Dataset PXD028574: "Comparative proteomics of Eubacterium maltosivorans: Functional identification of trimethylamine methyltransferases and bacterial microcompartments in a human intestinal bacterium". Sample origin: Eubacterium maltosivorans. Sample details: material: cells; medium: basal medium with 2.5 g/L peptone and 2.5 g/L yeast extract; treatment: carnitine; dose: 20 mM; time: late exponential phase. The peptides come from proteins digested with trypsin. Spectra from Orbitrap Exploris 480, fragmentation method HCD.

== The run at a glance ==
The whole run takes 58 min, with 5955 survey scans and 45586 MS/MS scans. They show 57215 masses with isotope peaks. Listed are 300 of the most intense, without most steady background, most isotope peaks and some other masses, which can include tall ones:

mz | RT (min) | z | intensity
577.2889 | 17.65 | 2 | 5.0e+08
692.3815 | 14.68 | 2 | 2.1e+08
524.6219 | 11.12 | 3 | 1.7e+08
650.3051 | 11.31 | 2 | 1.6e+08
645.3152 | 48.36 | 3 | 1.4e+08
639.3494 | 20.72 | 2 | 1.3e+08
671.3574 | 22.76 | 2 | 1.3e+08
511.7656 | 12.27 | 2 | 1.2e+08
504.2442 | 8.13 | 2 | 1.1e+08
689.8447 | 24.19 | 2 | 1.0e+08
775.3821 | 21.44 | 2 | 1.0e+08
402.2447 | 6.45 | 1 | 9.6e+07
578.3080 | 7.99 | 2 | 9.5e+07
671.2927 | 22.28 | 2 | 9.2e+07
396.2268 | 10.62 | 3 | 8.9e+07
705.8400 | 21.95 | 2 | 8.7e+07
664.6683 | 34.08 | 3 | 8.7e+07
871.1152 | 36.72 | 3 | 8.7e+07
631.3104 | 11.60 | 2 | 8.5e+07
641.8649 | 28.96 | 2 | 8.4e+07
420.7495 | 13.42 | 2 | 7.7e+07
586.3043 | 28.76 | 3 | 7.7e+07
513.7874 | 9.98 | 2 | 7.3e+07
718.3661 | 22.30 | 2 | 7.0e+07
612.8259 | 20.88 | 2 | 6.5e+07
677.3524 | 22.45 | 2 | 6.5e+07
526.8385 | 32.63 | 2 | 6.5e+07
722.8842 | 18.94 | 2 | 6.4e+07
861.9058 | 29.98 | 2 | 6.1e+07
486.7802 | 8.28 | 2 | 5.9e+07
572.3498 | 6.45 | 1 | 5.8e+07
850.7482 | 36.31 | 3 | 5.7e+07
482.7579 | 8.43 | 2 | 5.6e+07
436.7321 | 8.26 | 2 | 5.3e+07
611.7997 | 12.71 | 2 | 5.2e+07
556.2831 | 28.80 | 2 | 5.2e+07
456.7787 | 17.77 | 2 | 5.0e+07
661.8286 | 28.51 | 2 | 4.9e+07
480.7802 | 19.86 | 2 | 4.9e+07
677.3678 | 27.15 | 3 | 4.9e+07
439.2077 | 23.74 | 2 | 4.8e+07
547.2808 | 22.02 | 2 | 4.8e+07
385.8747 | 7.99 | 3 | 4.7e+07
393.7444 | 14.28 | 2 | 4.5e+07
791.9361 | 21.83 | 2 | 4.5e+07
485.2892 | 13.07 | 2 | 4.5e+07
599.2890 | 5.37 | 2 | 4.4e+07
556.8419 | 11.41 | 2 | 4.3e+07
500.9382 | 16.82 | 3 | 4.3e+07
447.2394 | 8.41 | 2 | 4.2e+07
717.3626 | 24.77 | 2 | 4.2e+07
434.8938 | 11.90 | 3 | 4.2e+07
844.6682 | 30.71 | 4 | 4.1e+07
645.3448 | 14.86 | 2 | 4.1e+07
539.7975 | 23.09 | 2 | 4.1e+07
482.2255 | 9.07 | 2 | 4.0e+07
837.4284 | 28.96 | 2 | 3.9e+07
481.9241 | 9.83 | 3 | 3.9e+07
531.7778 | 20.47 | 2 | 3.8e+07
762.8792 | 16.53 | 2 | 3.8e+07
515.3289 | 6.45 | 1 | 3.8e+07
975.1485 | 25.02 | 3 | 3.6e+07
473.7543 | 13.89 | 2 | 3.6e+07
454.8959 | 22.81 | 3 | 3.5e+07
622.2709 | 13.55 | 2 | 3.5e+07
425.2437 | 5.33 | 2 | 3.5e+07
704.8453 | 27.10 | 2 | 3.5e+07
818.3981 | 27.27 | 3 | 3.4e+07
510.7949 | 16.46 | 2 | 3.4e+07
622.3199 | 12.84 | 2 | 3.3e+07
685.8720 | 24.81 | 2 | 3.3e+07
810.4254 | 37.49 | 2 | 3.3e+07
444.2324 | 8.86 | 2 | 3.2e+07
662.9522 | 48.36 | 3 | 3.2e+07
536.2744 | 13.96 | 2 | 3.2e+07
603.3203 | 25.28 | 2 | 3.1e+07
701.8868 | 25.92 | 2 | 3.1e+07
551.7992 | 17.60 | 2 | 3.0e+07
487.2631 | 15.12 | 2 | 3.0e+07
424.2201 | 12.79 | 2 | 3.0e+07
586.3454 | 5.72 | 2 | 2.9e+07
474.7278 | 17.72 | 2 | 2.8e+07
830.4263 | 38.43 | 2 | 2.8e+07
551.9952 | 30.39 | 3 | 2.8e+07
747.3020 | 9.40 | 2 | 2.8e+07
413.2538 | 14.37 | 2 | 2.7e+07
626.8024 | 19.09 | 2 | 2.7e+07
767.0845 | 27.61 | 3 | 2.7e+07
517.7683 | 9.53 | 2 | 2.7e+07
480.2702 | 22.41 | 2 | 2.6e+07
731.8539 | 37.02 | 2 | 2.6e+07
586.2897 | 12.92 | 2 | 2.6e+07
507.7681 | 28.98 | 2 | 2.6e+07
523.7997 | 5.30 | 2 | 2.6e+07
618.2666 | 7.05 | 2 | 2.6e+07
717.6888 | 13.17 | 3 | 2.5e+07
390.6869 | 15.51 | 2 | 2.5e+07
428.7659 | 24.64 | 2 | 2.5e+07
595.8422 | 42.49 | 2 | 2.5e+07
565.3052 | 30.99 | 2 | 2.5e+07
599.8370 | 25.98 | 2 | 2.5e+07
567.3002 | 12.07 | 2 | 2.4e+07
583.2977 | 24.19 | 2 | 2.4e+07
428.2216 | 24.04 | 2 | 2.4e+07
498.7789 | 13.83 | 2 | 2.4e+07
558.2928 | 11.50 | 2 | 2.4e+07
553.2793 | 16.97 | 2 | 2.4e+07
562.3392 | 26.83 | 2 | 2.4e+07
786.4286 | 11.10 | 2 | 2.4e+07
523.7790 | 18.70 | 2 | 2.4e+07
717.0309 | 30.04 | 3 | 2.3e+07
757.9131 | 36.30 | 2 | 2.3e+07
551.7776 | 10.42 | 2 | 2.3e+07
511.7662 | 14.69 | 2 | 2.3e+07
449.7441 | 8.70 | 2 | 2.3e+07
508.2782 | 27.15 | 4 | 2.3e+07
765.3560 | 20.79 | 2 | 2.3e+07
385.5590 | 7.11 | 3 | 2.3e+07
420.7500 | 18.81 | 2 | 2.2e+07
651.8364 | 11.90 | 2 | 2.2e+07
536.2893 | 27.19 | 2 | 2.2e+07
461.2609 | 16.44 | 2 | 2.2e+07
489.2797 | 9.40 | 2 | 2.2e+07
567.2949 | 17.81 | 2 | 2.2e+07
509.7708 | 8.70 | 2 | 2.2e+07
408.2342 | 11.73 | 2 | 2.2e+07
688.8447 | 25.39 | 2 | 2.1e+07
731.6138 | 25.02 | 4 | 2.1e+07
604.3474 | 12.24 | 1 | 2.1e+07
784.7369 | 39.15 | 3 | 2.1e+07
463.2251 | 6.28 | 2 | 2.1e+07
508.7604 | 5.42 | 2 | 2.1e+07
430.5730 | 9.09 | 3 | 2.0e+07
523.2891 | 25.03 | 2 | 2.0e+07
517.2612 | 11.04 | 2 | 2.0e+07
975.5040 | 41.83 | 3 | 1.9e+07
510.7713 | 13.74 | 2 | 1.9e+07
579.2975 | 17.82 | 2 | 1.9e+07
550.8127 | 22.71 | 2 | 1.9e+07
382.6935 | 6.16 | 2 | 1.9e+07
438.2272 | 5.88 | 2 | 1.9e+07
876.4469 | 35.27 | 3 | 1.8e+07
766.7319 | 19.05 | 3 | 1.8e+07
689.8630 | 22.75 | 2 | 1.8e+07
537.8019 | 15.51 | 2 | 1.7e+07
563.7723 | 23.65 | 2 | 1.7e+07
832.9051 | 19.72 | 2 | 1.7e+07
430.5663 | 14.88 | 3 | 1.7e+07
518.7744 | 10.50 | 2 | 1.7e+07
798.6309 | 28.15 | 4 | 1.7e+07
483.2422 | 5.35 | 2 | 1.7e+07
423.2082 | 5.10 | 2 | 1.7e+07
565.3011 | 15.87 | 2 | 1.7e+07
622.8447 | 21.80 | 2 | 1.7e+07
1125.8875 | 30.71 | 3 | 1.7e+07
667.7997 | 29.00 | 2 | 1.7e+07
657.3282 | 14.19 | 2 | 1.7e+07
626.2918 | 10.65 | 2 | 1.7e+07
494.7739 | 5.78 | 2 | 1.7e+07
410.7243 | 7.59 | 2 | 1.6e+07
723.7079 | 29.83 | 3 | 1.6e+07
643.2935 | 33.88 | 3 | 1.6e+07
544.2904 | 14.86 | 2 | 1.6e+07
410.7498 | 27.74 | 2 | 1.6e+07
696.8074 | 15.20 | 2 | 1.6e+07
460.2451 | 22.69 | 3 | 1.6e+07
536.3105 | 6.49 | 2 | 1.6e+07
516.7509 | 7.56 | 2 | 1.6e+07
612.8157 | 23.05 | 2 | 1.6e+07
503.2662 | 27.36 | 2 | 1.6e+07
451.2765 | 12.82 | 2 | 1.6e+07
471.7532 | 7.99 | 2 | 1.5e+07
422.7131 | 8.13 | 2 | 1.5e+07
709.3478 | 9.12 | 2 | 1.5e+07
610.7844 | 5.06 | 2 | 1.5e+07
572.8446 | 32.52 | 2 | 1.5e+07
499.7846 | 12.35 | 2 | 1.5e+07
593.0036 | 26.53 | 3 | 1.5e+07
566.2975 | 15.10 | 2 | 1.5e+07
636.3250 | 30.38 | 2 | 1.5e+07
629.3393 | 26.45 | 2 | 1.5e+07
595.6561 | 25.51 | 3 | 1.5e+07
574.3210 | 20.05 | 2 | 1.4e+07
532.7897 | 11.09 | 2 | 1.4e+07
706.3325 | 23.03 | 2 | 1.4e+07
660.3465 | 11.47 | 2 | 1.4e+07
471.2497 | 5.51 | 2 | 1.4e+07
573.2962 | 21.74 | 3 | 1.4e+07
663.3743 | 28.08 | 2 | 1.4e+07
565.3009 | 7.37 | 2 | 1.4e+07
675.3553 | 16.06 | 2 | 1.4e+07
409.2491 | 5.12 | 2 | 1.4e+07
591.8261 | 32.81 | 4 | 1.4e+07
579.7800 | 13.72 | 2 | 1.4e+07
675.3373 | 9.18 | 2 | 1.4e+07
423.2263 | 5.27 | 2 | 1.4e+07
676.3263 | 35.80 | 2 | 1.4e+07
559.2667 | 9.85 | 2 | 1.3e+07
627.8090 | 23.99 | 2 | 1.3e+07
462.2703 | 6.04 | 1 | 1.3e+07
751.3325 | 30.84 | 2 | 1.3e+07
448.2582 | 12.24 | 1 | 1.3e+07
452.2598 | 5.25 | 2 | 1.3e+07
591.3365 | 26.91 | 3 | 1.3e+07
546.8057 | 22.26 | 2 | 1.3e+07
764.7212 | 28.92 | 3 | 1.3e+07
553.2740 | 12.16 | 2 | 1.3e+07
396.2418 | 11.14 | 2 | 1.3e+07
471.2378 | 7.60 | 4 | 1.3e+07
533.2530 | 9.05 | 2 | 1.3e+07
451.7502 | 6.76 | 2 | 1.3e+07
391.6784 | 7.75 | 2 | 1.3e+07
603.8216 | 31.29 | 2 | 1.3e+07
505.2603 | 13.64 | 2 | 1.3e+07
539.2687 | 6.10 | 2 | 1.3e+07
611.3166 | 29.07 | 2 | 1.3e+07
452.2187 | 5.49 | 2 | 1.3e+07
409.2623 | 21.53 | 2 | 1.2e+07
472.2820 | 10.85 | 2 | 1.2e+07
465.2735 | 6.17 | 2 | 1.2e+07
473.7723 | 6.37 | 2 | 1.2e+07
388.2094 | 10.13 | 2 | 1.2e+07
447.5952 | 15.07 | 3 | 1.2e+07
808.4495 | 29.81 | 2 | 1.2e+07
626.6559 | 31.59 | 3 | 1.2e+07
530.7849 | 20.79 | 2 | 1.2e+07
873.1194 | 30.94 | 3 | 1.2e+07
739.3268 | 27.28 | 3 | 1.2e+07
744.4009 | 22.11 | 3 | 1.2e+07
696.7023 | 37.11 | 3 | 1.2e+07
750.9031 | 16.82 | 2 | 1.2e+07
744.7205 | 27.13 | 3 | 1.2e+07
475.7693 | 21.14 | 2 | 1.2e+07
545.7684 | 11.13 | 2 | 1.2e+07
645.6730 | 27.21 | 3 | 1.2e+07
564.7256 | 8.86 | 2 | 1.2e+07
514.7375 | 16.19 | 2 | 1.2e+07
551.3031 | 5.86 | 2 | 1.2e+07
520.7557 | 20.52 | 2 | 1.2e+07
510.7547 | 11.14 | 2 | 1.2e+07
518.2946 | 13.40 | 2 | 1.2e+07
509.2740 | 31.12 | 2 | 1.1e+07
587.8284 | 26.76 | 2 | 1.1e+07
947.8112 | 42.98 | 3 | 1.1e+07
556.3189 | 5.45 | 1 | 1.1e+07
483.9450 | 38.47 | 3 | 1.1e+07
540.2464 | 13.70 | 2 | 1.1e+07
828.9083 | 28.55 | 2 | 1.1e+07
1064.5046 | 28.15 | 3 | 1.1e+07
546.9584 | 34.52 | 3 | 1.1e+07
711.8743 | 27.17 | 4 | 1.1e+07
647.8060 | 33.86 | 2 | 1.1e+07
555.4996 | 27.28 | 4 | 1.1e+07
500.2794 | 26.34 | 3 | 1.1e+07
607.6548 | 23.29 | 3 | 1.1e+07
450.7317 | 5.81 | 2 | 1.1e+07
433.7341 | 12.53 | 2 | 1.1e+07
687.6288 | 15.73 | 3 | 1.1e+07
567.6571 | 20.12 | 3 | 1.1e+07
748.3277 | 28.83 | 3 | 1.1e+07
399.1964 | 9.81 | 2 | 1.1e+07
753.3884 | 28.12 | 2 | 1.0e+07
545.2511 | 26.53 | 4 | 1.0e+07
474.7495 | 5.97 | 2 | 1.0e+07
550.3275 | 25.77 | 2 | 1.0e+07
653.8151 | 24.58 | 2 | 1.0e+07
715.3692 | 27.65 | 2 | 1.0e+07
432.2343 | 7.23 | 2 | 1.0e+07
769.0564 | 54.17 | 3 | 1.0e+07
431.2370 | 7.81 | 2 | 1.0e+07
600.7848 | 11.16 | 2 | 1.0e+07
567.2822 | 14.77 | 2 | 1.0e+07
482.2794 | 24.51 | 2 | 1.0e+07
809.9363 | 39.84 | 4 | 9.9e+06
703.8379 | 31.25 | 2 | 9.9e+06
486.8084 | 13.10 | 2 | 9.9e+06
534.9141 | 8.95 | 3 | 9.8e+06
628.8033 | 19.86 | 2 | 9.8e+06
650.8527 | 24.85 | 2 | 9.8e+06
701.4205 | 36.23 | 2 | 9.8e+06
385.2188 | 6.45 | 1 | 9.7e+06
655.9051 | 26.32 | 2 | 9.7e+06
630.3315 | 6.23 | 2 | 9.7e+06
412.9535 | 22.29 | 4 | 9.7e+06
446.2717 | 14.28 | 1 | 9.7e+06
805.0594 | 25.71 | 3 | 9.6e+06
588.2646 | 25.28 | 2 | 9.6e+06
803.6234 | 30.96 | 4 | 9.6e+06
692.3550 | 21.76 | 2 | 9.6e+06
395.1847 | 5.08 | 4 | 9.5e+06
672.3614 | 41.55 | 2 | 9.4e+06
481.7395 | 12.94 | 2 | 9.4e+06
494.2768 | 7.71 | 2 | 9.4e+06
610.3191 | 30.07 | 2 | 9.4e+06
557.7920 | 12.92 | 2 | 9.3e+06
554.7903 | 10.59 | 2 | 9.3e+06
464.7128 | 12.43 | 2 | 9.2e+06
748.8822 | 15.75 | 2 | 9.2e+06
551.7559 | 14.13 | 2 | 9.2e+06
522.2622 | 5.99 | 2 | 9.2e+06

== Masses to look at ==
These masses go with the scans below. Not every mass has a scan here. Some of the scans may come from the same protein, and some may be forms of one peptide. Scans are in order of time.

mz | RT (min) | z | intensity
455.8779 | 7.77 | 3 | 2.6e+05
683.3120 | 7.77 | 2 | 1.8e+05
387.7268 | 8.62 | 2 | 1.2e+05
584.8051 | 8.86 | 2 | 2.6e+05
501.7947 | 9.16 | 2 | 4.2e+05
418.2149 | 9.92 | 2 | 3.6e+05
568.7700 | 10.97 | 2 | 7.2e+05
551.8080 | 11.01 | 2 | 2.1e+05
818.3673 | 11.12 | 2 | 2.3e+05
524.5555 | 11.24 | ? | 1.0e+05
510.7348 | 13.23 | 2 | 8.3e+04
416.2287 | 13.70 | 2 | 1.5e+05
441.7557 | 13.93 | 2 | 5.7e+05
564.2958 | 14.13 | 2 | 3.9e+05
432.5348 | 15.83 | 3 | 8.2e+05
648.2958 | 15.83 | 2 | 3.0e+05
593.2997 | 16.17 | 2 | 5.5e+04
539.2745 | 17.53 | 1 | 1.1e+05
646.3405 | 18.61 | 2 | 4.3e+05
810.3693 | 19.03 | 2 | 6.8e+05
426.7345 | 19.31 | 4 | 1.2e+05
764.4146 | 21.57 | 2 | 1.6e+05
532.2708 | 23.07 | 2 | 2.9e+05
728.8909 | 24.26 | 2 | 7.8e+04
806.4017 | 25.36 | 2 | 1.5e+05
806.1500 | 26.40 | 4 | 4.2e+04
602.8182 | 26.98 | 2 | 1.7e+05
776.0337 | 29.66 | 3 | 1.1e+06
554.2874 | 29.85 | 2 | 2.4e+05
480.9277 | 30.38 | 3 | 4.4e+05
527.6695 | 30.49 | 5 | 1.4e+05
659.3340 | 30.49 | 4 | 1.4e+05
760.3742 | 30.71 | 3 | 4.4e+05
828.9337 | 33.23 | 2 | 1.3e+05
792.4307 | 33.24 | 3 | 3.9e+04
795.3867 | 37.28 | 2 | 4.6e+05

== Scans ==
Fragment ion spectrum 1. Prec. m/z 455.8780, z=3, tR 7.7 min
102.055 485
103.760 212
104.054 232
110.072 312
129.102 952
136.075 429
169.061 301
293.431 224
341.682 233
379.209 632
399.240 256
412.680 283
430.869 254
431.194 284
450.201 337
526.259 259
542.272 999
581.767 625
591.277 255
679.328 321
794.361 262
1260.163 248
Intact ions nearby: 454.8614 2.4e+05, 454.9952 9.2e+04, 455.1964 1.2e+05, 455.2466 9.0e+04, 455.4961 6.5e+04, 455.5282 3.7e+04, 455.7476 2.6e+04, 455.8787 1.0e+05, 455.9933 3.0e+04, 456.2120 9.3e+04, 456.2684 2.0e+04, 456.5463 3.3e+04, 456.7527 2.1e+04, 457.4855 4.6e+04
Interpretation: GQEKEDHYFGR
Match confidence: very high
Next best: n/a
Annotation:
mz,ion
542.272,y4
379.209,y3
581.767,y9-H2O++
102.055,imm(E)
136.075,imm(Y)
450.201,precursor-NH3+++
679.328,y5
110.072,imm(H)
169.061,b2-NH3
412.680,b7++
794.361,y6
526.259,y8++

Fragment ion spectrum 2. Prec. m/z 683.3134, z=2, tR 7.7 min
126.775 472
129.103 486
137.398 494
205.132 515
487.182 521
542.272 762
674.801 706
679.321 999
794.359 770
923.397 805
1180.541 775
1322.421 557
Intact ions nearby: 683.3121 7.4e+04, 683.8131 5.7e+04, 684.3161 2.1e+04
Same neutral mass as scan 1, in a different charge state and at about the same time. Shared peaks include that scan's y4, y5 and y6.
Interpretation: GQEKEDHYFGR
Match confidence: very high
Next best: n/a
Annotation:
mz,ion
679.321,y5
923.397,y7
1180.541,y9
794.359,y6
542.272,y4
674.801,precursor-NH3++

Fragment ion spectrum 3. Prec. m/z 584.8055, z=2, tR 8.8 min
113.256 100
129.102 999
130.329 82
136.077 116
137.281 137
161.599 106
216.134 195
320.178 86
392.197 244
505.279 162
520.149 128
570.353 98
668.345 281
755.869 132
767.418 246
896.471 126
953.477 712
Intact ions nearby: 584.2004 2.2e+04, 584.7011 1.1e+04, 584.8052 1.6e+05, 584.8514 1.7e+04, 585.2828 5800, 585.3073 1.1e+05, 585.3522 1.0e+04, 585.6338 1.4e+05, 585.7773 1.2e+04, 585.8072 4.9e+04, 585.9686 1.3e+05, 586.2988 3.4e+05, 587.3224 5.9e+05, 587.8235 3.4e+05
Interpretation: SKGEVYIC(+71.04)AK
Match confidence: moderate
Next best: n/a
Annotation:
mz,ion
129.102,y1-H2O
953.477,y8
668.345,y5
767.418,y6
392.197,y3
216.134,b2
505.279,y4
896.471,y7
136.077,imm(Y)

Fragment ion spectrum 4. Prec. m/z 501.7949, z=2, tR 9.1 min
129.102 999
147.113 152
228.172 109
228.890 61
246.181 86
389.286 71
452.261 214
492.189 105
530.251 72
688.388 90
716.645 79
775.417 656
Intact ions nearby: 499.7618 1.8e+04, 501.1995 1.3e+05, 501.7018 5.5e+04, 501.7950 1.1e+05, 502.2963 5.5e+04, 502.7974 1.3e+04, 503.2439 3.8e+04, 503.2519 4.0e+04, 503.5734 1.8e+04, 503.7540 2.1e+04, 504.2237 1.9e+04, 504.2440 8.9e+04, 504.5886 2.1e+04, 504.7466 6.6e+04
Interpretation: VKSVEDVVK
Match confidence: very high
Next best: n/a
Annotation:
mz,ion
129.102,y1-H2O
775.417,y7
452.261,y8++
147.113,y1
228.172,b2
688.388,y6
246.181,y2

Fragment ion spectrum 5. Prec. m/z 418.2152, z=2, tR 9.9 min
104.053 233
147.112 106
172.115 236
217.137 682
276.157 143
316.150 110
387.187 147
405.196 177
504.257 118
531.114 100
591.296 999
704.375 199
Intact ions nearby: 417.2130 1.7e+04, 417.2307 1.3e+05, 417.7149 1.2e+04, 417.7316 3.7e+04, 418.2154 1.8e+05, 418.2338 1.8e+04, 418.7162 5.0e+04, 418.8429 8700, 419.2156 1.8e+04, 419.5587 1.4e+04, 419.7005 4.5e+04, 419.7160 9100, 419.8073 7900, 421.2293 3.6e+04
Interpretation: MLSDIEK
Match confidence: very low
Next best: MISDIEK, very low; MSLEVEK, very low
Annotation (best match):
mz,ion
591.296,y5
217.137,a2
104.053,imm(M)
704.375,y6
276.157,y2
504.257,y4
316.150,int LSD
147.112,y1

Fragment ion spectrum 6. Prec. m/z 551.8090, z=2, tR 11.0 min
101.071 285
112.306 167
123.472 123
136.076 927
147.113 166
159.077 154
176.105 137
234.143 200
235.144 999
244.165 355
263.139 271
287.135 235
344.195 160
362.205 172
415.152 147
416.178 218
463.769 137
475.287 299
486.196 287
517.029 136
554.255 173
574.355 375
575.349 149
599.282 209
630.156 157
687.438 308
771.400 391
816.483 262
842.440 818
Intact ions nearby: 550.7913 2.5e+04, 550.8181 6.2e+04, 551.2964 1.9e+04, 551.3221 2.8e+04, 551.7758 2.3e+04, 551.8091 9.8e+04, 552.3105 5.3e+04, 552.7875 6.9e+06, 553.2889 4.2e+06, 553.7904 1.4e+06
Interpretation: TGQEIVIQSK
Match confidence: very high
Next best: n/a
Annotation:
mz,ion
574.355,y5
687.438,y6
475.287,y4
101.071,imm(Q)
816.483,y7
287.135,b3
416.178,b4
234.143,y2
362.205,y3
147.113,y1
344.195,y3-H2O
159.077,b2
463.769,y8-H2O++

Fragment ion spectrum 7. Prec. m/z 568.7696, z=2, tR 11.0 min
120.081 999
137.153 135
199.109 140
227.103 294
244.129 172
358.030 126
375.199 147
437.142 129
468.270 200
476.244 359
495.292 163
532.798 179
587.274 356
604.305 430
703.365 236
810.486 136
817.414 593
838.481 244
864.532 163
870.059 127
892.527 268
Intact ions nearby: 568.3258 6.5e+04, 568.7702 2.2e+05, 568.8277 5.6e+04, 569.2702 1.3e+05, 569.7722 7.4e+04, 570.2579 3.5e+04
Interpretation: DGFNVQTGGNK
Match confidence: very high
Next best: n/a
Annotation:
mz,ion
120.081,imm(F)
817.414,y8
604.305,y6
476.244,y5
587.274,y6-NH3
703.365,y7
244.129,y2-NH3
375.199,y4

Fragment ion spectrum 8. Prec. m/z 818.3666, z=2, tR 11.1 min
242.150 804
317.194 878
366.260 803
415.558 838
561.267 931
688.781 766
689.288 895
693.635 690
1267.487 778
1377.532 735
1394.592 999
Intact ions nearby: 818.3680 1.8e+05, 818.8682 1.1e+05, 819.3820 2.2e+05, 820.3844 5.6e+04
Interpretation: IQQNSM(+15.99)EEVEDAAR
Match confidence: low
Next best: n/a
Annotation:
mz,ion
1394.592,y12
561.267,y5
689.288,y12-NH3++
317.194,y3
242.150,b2
688.781,y12-H2O++
1377.532,y12-NH3

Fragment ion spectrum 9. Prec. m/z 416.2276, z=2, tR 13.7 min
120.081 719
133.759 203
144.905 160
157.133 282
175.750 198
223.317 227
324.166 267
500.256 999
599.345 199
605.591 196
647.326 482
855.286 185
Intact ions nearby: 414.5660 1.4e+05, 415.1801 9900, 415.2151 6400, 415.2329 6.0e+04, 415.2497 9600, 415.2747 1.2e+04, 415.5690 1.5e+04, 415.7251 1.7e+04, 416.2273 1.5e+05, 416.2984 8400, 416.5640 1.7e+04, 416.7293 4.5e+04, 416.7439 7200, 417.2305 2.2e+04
Interpretation: ALFPNNR
Match confidence: moderate
Next best: n/a
Annotation:
mz,ion
500.256,y4
120.081,imm(F)
647.326,y5
157.133,a2
324.166,y5++

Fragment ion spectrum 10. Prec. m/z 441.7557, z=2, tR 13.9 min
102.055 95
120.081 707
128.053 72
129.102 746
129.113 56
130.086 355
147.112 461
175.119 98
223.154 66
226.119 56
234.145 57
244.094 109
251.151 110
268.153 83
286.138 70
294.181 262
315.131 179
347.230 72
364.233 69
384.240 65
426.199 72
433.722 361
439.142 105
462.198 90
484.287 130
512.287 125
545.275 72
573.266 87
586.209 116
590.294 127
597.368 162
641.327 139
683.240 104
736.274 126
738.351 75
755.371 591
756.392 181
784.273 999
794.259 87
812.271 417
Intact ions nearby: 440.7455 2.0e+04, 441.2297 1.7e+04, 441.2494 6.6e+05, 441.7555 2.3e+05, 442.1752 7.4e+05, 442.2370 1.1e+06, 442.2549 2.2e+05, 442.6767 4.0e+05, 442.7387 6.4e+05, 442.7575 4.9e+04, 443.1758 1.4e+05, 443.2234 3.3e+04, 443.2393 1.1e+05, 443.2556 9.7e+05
Interpretation: DGLIHISK
Match confidence: high
Next best: n/a
Annotation:
mz,ion
129.102,y1-H2O
147.112,y1
130.086,y1-NH3
597.368,y5
484.287,y4
347.230,y3
286.138,b3
384.240,y7++
234.145,y2

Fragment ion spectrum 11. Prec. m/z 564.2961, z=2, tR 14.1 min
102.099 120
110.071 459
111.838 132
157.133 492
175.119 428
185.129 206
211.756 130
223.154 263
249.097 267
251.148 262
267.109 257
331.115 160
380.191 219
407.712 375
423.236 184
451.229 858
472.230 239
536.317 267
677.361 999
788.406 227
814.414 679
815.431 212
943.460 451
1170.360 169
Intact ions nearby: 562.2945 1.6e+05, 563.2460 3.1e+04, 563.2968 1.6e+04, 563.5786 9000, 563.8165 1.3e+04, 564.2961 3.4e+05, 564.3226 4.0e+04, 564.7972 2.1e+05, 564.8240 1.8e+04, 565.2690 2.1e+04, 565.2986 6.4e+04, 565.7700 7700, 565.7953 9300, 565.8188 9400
Interpretation: ALEHIPYER
Match confidence: very high
Next best: n/a
Annotation:
mz,ion
677.361,y5
451.229,b4
814.414,y6
157.133,a2
110.071,imm(H)
943.460,y7
175.119,y1
407.712,y6++
249.097,int EH-H2O
223.154,int HI-CO
251.148,int HI
267.109,int EH
472.230,y7++
380.191,int LEH
185.129,b2
423.236,a4

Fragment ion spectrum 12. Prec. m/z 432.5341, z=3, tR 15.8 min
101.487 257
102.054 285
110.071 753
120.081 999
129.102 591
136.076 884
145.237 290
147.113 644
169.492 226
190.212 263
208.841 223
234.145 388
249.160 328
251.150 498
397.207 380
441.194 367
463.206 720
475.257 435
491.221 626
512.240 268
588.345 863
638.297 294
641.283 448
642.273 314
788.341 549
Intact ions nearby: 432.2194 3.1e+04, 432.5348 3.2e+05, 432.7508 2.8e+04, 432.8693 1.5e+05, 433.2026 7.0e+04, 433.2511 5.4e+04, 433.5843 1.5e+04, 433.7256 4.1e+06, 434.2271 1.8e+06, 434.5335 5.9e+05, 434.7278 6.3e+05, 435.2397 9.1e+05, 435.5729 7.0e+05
Interpretation: QEIHFEDYSK
Match confidence: very high
Next best: n/a
Annotation:
mz,ion
120.081,imm(F)
136.076,imm(Y)
110.071,imm(H)
463.206,y7++
147.113,y1
491.221,b4-NH3
129.102,y1-H2O
788.341,y6
251.150,int IH
641.283,y5
234.145,y2
397.207,y3
441.194,b7-H2O++
638.297,b5-NH3
102.054,imm(E)
512.240,y4

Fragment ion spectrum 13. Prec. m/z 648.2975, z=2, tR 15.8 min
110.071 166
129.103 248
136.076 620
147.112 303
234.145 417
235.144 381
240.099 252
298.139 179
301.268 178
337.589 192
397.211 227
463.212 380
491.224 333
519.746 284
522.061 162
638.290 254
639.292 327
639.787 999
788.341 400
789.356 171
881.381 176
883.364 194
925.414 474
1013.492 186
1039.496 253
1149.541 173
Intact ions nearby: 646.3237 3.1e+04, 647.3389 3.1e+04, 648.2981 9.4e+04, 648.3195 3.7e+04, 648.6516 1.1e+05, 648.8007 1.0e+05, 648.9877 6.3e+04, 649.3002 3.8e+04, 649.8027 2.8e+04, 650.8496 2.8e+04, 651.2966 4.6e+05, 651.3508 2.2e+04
The same neutral mass as scan 12, in a different charge state and at about the same time. Recurring here: that scan's y1, y2, y3, y6 and y7++.
Interpretation: QEIHFEDYSK
Match confidence: very high
Next best: n/a
Annotation:
mz,ion
639.787,precursor-NH3++
136.076,imm(Y)
925.414,y7
234.145,y2
788.341,y6
463.212,y7++
491.224,b4-NH3
639.292,precursor-H2O++
147.112,y1
519.746,y8++
638.290,b5-NH3
240.099,b2-H2O
129.103,y1-H2O
397.211,y3
881.381,b7-H2O
1149.541,y9-H2O
110.071,imm(H)

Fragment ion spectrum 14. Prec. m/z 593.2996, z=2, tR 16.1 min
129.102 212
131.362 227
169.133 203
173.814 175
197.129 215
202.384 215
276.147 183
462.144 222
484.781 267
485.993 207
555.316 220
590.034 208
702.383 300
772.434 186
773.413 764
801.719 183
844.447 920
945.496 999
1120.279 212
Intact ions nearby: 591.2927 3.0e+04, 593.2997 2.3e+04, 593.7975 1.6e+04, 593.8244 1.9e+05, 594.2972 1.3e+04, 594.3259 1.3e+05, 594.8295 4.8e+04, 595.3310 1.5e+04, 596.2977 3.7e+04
Interpretation: no confident match

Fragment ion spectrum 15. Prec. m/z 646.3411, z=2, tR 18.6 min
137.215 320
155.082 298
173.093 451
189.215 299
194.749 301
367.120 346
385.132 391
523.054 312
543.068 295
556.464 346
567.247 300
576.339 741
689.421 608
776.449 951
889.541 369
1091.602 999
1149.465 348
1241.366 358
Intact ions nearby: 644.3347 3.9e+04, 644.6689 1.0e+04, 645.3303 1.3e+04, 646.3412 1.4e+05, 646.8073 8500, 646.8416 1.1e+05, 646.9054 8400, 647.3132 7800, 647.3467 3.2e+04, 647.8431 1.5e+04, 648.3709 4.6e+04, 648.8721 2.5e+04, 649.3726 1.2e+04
Interpretation: EASDLSLTVAGTK
Match confidence: high
Next best: n/a
Annotation:
mz,ion
1091.602,y11
776.449,y8
576.339,y6
689.421,y7
173.093,a2
889.541,y9

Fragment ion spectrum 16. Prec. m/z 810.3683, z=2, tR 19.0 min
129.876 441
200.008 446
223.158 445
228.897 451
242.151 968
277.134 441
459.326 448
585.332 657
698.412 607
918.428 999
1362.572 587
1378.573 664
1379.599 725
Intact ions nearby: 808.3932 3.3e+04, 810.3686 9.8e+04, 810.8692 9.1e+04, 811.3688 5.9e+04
Interpretation: IQQNSMEEVEDAAR
Match confidence: low
Next best: n/a
Annotation:
mz,ion
918.428,y8
242.151,b2
1378.573,y12

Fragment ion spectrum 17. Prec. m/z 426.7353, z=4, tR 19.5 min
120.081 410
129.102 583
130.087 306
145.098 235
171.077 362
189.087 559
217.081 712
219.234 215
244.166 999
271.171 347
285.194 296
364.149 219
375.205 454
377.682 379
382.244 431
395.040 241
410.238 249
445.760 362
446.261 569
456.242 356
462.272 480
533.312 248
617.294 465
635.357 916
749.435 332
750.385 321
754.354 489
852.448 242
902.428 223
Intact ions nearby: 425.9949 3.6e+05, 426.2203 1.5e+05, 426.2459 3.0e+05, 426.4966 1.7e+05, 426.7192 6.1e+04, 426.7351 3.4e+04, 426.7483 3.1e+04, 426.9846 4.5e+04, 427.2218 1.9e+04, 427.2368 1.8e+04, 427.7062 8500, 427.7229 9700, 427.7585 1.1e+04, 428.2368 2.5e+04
Interpretation: KGVPIDNLIHGGAQER
Match confidence: high
Next best: n/a
Annotation:
mz,ion
754.354,y7
617.294,y6
382.244,b4
377.682,y7++
285.194,b3
410.238,b8-H2O++

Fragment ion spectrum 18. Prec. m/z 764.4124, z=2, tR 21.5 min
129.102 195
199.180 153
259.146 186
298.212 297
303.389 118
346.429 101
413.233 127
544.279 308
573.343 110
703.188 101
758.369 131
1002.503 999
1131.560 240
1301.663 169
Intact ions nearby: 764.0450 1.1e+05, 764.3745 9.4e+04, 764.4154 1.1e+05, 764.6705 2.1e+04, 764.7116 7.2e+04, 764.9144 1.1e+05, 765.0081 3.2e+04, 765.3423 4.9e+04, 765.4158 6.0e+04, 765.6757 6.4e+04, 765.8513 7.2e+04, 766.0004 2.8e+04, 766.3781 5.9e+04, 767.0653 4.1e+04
Interpretation: IIAVEPASC(+71.04)PSLTR
Match confidence: very low
Next best: n/a
Annotation:
mz,ion
1002.503,y9
298.212,b3
1131.560,y10
259.146,y2-NH3
1301.663,y12
199.180,a2
573.343,y5

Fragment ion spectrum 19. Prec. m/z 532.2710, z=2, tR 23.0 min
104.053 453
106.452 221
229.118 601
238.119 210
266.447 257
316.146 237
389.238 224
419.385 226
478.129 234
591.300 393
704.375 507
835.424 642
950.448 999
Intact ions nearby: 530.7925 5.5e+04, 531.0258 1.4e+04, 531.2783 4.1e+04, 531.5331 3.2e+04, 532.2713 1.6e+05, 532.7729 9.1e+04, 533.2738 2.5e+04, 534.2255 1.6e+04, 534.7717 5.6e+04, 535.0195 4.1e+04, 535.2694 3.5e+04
Interpretation: IDMISDIEK
Match confidence: very high
Next best: n/a
Annotation:
mz,ion
950.448,y8
835.424,y7
229.118,b2
704.375,y6
104.053,imm(M)
591.300,y5
389.238,y3

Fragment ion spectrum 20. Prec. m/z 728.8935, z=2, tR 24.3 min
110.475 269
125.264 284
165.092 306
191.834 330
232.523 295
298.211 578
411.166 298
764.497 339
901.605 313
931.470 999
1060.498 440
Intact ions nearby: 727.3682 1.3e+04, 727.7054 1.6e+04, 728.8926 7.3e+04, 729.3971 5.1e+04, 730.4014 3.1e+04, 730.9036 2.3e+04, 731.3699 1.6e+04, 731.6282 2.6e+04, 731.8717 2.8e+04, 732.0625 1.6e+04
Interpretation: IIAVEPASCPSLTR
Match confidence: low
Next best: n/a
Annotation:
mz,ion
931.470,y9
298.211,b3
1060.498,y10

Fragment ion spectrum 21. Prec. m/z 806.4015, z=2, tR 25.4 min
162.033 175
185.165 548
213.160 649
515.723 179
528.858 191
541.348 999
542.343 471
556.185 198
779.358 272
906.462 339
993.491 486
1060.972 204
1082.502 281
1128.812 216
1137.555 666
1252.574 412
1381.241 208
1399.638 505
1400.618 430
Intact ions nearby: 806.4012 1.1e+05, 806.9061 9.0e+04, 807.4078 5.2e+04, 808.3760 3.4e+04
Interpretation: IVFDGSSSYDPVVAR
Match confidence: high
Next best: n/a
Annotation:
mz,ion
541.348,y5
1137.555,y11
213.160,b2
185.165,a2
1399.638,y13
993.491,y9
1252.574,y12
906.462,y8

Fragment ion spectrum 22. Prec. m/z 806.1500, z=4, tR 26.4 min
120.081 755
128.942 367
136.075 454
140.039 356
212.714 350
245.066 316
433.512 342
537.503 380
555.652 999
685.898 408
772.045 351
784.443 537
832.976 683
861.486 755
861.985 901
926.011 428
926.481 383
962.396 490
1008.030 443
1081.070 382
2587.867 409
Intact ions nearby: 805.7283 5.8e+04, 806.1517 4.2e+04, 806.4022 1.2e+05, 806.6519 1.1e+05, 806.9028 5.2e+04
Interpretation: NRDDAENFVFYEGPPTANGKPGIHHVIAR
Match confidence: low
Next best: n/a
Annotation:
mz,ion
555.652,y16+++
861.985,y17++ M+1
861.486,y17++
120.081,imm(F)
832.976,y16++
784.443,y15++
962.396,b8
136.075,imm(Y)
926.011,y18++
1081.070,y20++

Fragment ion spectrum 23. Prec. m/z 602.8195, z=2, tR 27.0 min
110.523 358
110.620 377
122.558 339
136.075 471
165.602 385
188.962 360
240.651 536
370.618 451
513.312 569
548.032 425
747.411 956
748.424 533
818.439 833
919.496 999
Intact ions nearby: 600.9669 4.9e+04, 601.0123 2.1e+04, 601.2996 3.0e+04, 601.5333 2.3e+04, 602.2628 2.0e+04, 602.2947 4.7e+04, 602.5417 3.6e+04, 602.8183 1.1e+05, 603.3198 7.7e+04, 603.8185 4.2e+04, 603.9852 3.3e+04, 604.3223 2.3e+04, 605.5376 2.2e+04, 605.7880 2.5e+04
Interpretation: DGITAIQMDIK
Match confidence: moderate
Next best: n/a
Annotation:
mz,ion
919.496,y8
747.411,y6
818.439,y7

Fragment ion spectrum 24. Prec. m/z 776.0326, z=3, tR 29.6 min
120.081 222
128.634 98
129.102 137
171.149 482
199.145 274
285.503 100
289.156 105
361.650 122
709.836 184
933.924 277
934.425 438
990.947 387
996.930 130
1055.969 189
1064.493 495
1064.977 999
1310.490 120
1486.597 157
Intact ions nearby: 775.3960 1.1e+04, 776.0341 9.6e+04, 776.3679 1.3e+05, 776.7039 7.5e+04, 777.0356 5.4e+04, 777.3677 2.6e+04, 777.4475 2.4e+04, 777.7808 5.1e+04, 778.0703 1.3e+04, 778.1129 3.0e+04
Interpretation: VVFNGNNYSEEWVQEAERR
Match confidence: low
Next best: n/a
Annotation:
mz,ion
171.149,a2
934.425,y15++ M+1
990.947,y16++
933.924,y15++
199.145,b2
120.081,imm(F)
1055.969,y17-NH3++
709.836,y11++

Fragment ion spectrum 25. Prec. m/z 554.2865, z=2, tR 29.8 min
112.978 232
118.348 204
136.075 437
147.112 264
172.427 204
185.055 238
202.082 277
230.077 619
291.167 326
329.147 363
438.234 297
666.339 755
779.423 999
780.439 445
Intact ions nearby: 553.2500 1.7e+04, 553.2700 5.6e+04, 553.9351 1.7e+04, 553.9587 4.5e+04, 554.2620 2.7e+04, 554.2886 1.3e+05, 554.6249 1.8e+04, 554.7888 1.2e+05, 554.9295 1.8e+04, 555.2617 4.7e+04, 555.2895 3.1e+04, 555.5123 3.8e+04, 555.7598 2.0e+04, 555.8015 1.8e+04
Interpretation: NDVIDLFGSK
Match confidence: very high
Next best: n/a
Annotation:
mz,ion
779.423,y7
666.339,y6
230.077,b2
329.147,b3
291.167,y3
438.234,y4
202.082,a2
147.112,y1

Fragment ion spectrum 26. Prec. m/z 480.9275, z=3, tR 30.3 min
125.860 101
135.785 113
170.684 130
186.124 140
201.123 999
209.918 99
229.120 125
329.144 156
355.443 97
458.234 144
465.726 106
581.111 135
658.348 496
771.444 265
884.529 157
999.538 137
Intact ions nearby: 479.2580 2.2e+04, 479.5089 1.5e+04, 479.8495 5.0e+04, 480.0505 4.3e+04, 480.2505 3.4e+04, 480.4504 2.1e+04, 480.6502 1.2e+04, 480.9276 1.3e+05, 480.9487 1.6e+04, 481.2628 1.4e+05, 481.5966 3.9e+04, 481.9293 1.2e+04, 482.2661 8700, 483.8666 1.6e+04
Interpretation: DLNVDLLSLSSHK
Match confidence: very high
Next best: n/a
Annotation:
mz,ion
201.123,a2
658.348,y6
771.444,y7
884.529,y8
329.144,int NVD
458.234,y4
999.538,y9
229.120,b2

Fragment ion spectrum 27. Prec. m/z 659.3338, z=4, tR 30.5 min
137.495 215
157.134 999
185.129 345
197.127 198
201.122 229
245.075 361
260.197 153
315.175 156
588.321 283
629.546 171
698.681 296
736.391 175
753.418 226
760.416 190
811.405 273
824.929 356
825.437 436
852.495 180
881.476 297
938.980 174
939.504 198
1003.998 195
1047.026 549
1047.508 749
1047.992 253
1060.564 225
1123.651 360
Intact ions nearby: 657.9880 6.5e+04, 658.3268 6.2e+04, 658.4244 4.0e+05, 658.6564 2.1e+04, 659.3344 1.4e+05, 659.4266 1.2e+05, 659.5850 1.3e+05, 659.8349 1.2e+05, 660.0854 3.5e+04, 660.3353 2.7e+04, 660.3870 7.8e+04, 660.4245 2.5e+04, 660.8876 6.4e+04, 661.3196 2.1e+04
Interpretation: AIEDISEDIELHRPYVDDVHLR
Match confidence: high
Next best: n/a
Annotation:
mz,ion
157.134,a2
1047.026,y17++
825.437,y13++ M+1
824.929,y13++
185.129,b2
881.476,y14++
760.416,y12++
938.980,y15++

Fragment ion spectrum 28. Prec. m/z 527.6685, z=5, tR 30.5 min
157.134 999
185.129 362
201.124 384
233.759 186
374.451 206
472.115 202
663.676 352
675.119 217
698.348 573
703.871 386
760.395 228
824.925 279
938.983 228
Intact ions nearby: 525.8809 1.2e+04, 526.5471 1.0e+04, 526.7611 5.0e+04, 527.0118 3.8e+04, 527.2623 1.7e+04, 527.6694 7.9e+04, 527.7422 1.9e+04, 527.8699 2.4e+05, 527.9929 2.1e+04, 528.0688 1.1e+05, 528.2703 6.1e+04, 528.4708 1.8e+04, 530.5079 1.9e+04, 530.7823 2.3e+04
The same neutral mass as scan 27, in a different charge state and at about the same time. Shared peaks include that scan's b2, y13++ and y15++.
Interpretation: AIEDISEDIELHRPYVDDVHLR
Match confidence: low
Next best: n/a
Annotation:
mz,ion
157.134,a2
698.348,y17+++
703.871,y11++
201.124,int IS
185.129,b2
824.925,y13++
938.983,y15++

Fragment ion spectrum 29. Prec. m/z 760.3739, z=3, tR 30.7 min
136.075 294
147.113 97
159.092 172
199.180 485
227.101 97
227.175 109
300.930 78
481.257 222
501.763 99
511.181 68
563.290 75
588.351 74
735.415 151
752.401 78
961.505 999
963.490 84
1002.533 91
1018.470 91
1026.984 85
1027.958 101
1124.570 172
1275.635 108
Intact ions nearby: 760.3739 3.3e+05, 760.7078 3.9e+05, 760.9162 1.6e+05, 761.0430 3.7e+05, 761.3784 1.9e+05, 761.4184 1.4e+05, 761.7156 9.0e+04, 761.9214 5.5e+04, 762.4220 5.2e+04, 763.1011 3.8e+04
Interpretation: LIENNNGVDWYPEFVGEKR
Match confidence: high
Next best: n/a
Annotation:
mz,ion
961.505,y8
199.180,a2
136.075,imm(Y)
481.257,y8++
1124.570,y9
159.092,imm(W)
735.415,y6
227.175,b2
227.101,int PE
1018.470,y17-NH3++
1026.984,y17++
588.351,y5

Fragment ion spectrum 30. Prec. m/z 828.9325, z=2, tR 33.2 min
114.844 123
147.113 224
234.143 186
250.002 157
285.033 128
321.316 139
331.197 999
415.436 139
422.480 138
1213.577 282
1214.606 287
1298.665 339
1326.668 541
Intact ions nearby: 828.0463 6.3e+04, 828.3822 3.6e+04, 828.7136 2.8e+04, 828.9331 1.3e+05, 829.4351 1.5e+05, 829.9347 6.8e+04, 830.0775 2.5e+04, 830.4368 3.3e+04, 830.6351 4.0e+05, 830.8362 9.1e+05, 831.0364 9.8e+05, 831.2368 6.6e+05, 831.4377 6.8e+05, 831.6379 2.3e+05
Interpretation: DVDRELWELGIPSK
Match confidence: high
Next best: n/a
Annotation:
mz,ion
331.197,y3
1326.668,b11
1298.665,a11
1213.577,b10
147.113,y1
234.143,y2

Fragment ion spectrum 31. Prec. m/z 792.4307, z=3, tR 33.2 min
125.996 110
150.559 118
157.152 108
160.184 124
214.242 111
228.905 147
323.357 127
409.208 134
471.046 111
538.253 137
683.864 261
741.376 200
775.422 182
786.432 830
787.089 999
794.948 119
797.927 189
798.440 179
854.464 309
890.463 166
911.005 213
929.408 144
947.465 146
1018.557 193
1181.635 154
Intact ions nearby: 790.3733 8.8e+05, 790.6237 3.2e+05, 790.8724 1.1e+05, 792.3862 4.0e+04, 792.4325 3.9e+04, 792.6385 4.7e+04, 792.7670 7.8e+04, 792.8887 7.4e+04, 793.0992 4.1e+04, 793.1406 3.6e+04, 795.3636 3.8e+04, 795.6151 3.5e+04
Interpretation: QPLSEIIIDGKYKDTLGDLTR
Match confidence: high
Next best: n/a
Annotation:
mz,ion
786.432,precursor-H2O+++
854.464,y15++
683.864,y12++
911.005,y16++
741.376,y13++
1018.557,y9
797.927,y14++
775.422,y7
890.463,y8
1181.635,y10
538.253,b5-NH3
409.208,b4-NH3

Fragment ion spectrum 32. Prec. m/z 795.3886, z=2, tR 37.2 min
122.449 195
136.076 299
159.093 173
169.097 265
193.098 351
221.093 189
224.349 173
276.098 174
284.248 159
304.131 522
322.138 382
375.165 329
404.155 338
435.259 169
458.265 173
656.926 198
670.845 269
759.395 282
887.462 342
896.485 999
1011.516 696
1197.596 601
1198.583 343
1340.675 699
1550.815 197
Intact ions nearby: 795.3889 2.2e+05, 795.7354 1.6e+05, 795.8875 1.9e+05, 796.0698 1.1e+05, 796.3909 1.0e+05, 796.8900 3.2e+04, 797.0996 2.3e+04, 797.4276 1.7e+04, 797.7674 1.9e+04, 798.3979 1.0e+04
Interpretation: GYTAWDPTSFAFVK
Match confidence: high
Next best: n/a
Annotation:
mz,ion
896.485,y8
1011.516,y9
1197.596,y10
304.131,b3-H2O
322.138,b3
193.098,a2
375.165,b4-H2O
136.076,imm(Y)
221.093,b2
159.093,imm(W)

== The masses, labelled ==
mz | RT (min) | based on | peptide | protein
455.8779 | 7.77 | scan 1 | GQEKEDHYFGR | Glutamine synthetase type III (A0A4P9C8H7)
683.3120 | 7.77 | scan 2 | GQEKEDHYFGR | Glutamine synthetase type III (A0A4P9C8H7)
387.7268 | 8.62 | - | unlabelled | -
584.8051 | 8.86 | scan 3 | SKGEVYIC(+71.04)AK (uncertain) | ileS, if the peptide is right
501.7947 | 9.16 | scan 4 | VKSVEDVVK | pnp
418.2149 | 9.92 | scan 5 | MLSDIEK (only a guess) | rpiB, if the peptide is right
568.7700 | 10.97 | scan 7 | DGFNVQTGGNK | ileS
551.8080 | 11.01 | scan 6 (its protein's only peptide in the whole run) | TGQEIVIQSK | ABC transporter permease (A0A4P9C786) (rests on one peptide)
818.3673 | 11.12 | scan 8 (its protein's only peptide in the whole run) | IQQNSM(+15.99)EEVEDAAR (uncertain) | RNA-binding protein (A0A4P9C657), if the peptide is right (rests on one peptide)
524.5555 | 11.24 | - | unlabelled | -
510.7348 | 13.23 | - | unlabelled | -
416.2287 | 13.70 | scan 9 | ALFPNNR (uncertain) | DUF2207 domain-containing protein (A0A4P9CBG6), if the peptide is right
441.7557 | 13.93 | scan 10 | DGLIHISK | pnp
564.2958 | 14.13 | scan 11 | ALEHIPYER | ileS
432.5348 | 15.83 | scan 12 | QEIHFEDYSK | Glutamine synthetase type III (A0A4P9C8H7)
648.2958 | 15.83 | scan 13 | QEIHFEDYSK | Glutamine synthetase type III (A0A4P9C8H7)
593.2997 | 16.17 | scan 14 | unlabelled | -
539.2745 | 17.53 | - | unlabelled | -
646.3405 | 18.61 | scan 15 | EASDLSLTVAGTK | pnp
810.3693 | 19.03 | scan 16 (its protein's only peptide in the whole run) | IQQNSMEEVEDAAR (uncertain) | RNA-binding protein (A0A4P9C657), if the peptide is right (rests on one peptide)
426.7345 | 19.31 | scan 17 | KGVPIDNLIHGGAQER | nifS
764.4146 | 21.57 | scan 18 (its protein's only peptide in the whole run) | IIAVEPASC(+71.04)PSLTR (only a guess) | tryptophan synthase (A0A4P9CFC6), if the peptide is right (rests on one peptide)
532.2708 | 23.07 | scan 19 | IDMISDIEK | rpiB
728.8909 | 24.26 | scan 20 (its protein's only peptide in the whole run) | IIAVEPASCPSLTR (uncertain) | tryptophan synthase (A0A4P9CFC6), if the peptide is right (rests on one peptide)
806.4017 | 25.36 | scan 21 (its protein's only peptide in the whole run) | IVFDGSSSYDPVVAR | ABC transporter (A0A4P9CEB9) (rests on one peptide)
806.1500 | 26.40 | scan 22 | NRDDAENFVFYEGPPTANGKPGIHHVIAR (uncertain) | ileS, if the peptide is right
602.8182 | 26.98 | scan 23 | DGITAIQMDIK (uncertain) | pnp, if the peptide is right
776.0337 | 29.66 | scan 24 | VVFNGNNYSEEWVQEAERR (uncertain) | Glutamine synthetase type III (A0A4P9C8H7), if the peptide is right
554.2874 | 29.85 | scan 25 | NDVIDLFGSK | Glutamine synthetase type III (A0A4P9C8H7)
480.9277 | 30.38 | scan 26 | DLNVDLLSLSSHK | nifS
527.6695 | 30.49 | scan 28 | AIEDISEDIELHRPYVDDVHLR (uncertain) | ileS, if the peptide is right
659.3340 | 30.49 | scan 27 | AIEDISEDIELHRPYVDDVHLR | ileS
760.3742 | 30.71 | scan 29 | LIENNNGVDWYPEFVGEKR | ileS
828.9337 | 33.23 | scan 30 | DVDRELWELGIPSK | Glutamine synthetase type III (A0A4P9C8H7)
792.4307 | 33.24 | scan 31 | QPLSEIIIDGKYKDTLGDLTR | ileS
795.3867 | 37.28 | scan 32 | GYTAWDPTSFAFVK | Glutamine synthetase type III (A0A4P9C8H7)

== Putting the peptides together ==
- Scans 1, 2, 12, 13, 25, 30 and 32: 5 peptides of Glutamine synthetase type III (CPZ25_011230, A0A4P9C8H7). These scans cover residues 12-21, 133-146, 235-245, 256-269 and 570-579 of its 706 residues. Scan 24 may belong here too.
- Scans 4, 10 and 15: 3 peptides of Polyribonucleotide nucleotidyltransferase (pnp, A0A4P9C4Q7). These scans cover residues 168-180, 642-649 and 655-663 of its 692 residues. Scan 23 may belong here too.
- Scans 7, 11, 27, 29 and 31: 5 peptides of Isoleucine--tRNA ligase (ileS, A0A4P9CAJ8). These scans cover residues 279-287, 417-435, 484-505, 825-845 and 934-944 of its 1039 residues. Scans 3, 22 and 28 may belong here too.
- Scans 17 and 26: 2 peptides of Cysteine desulfurase IscS (nifS, A0A4V1GLZ0). These scans cover residues 190-202 and 216-231 of its 402 residues.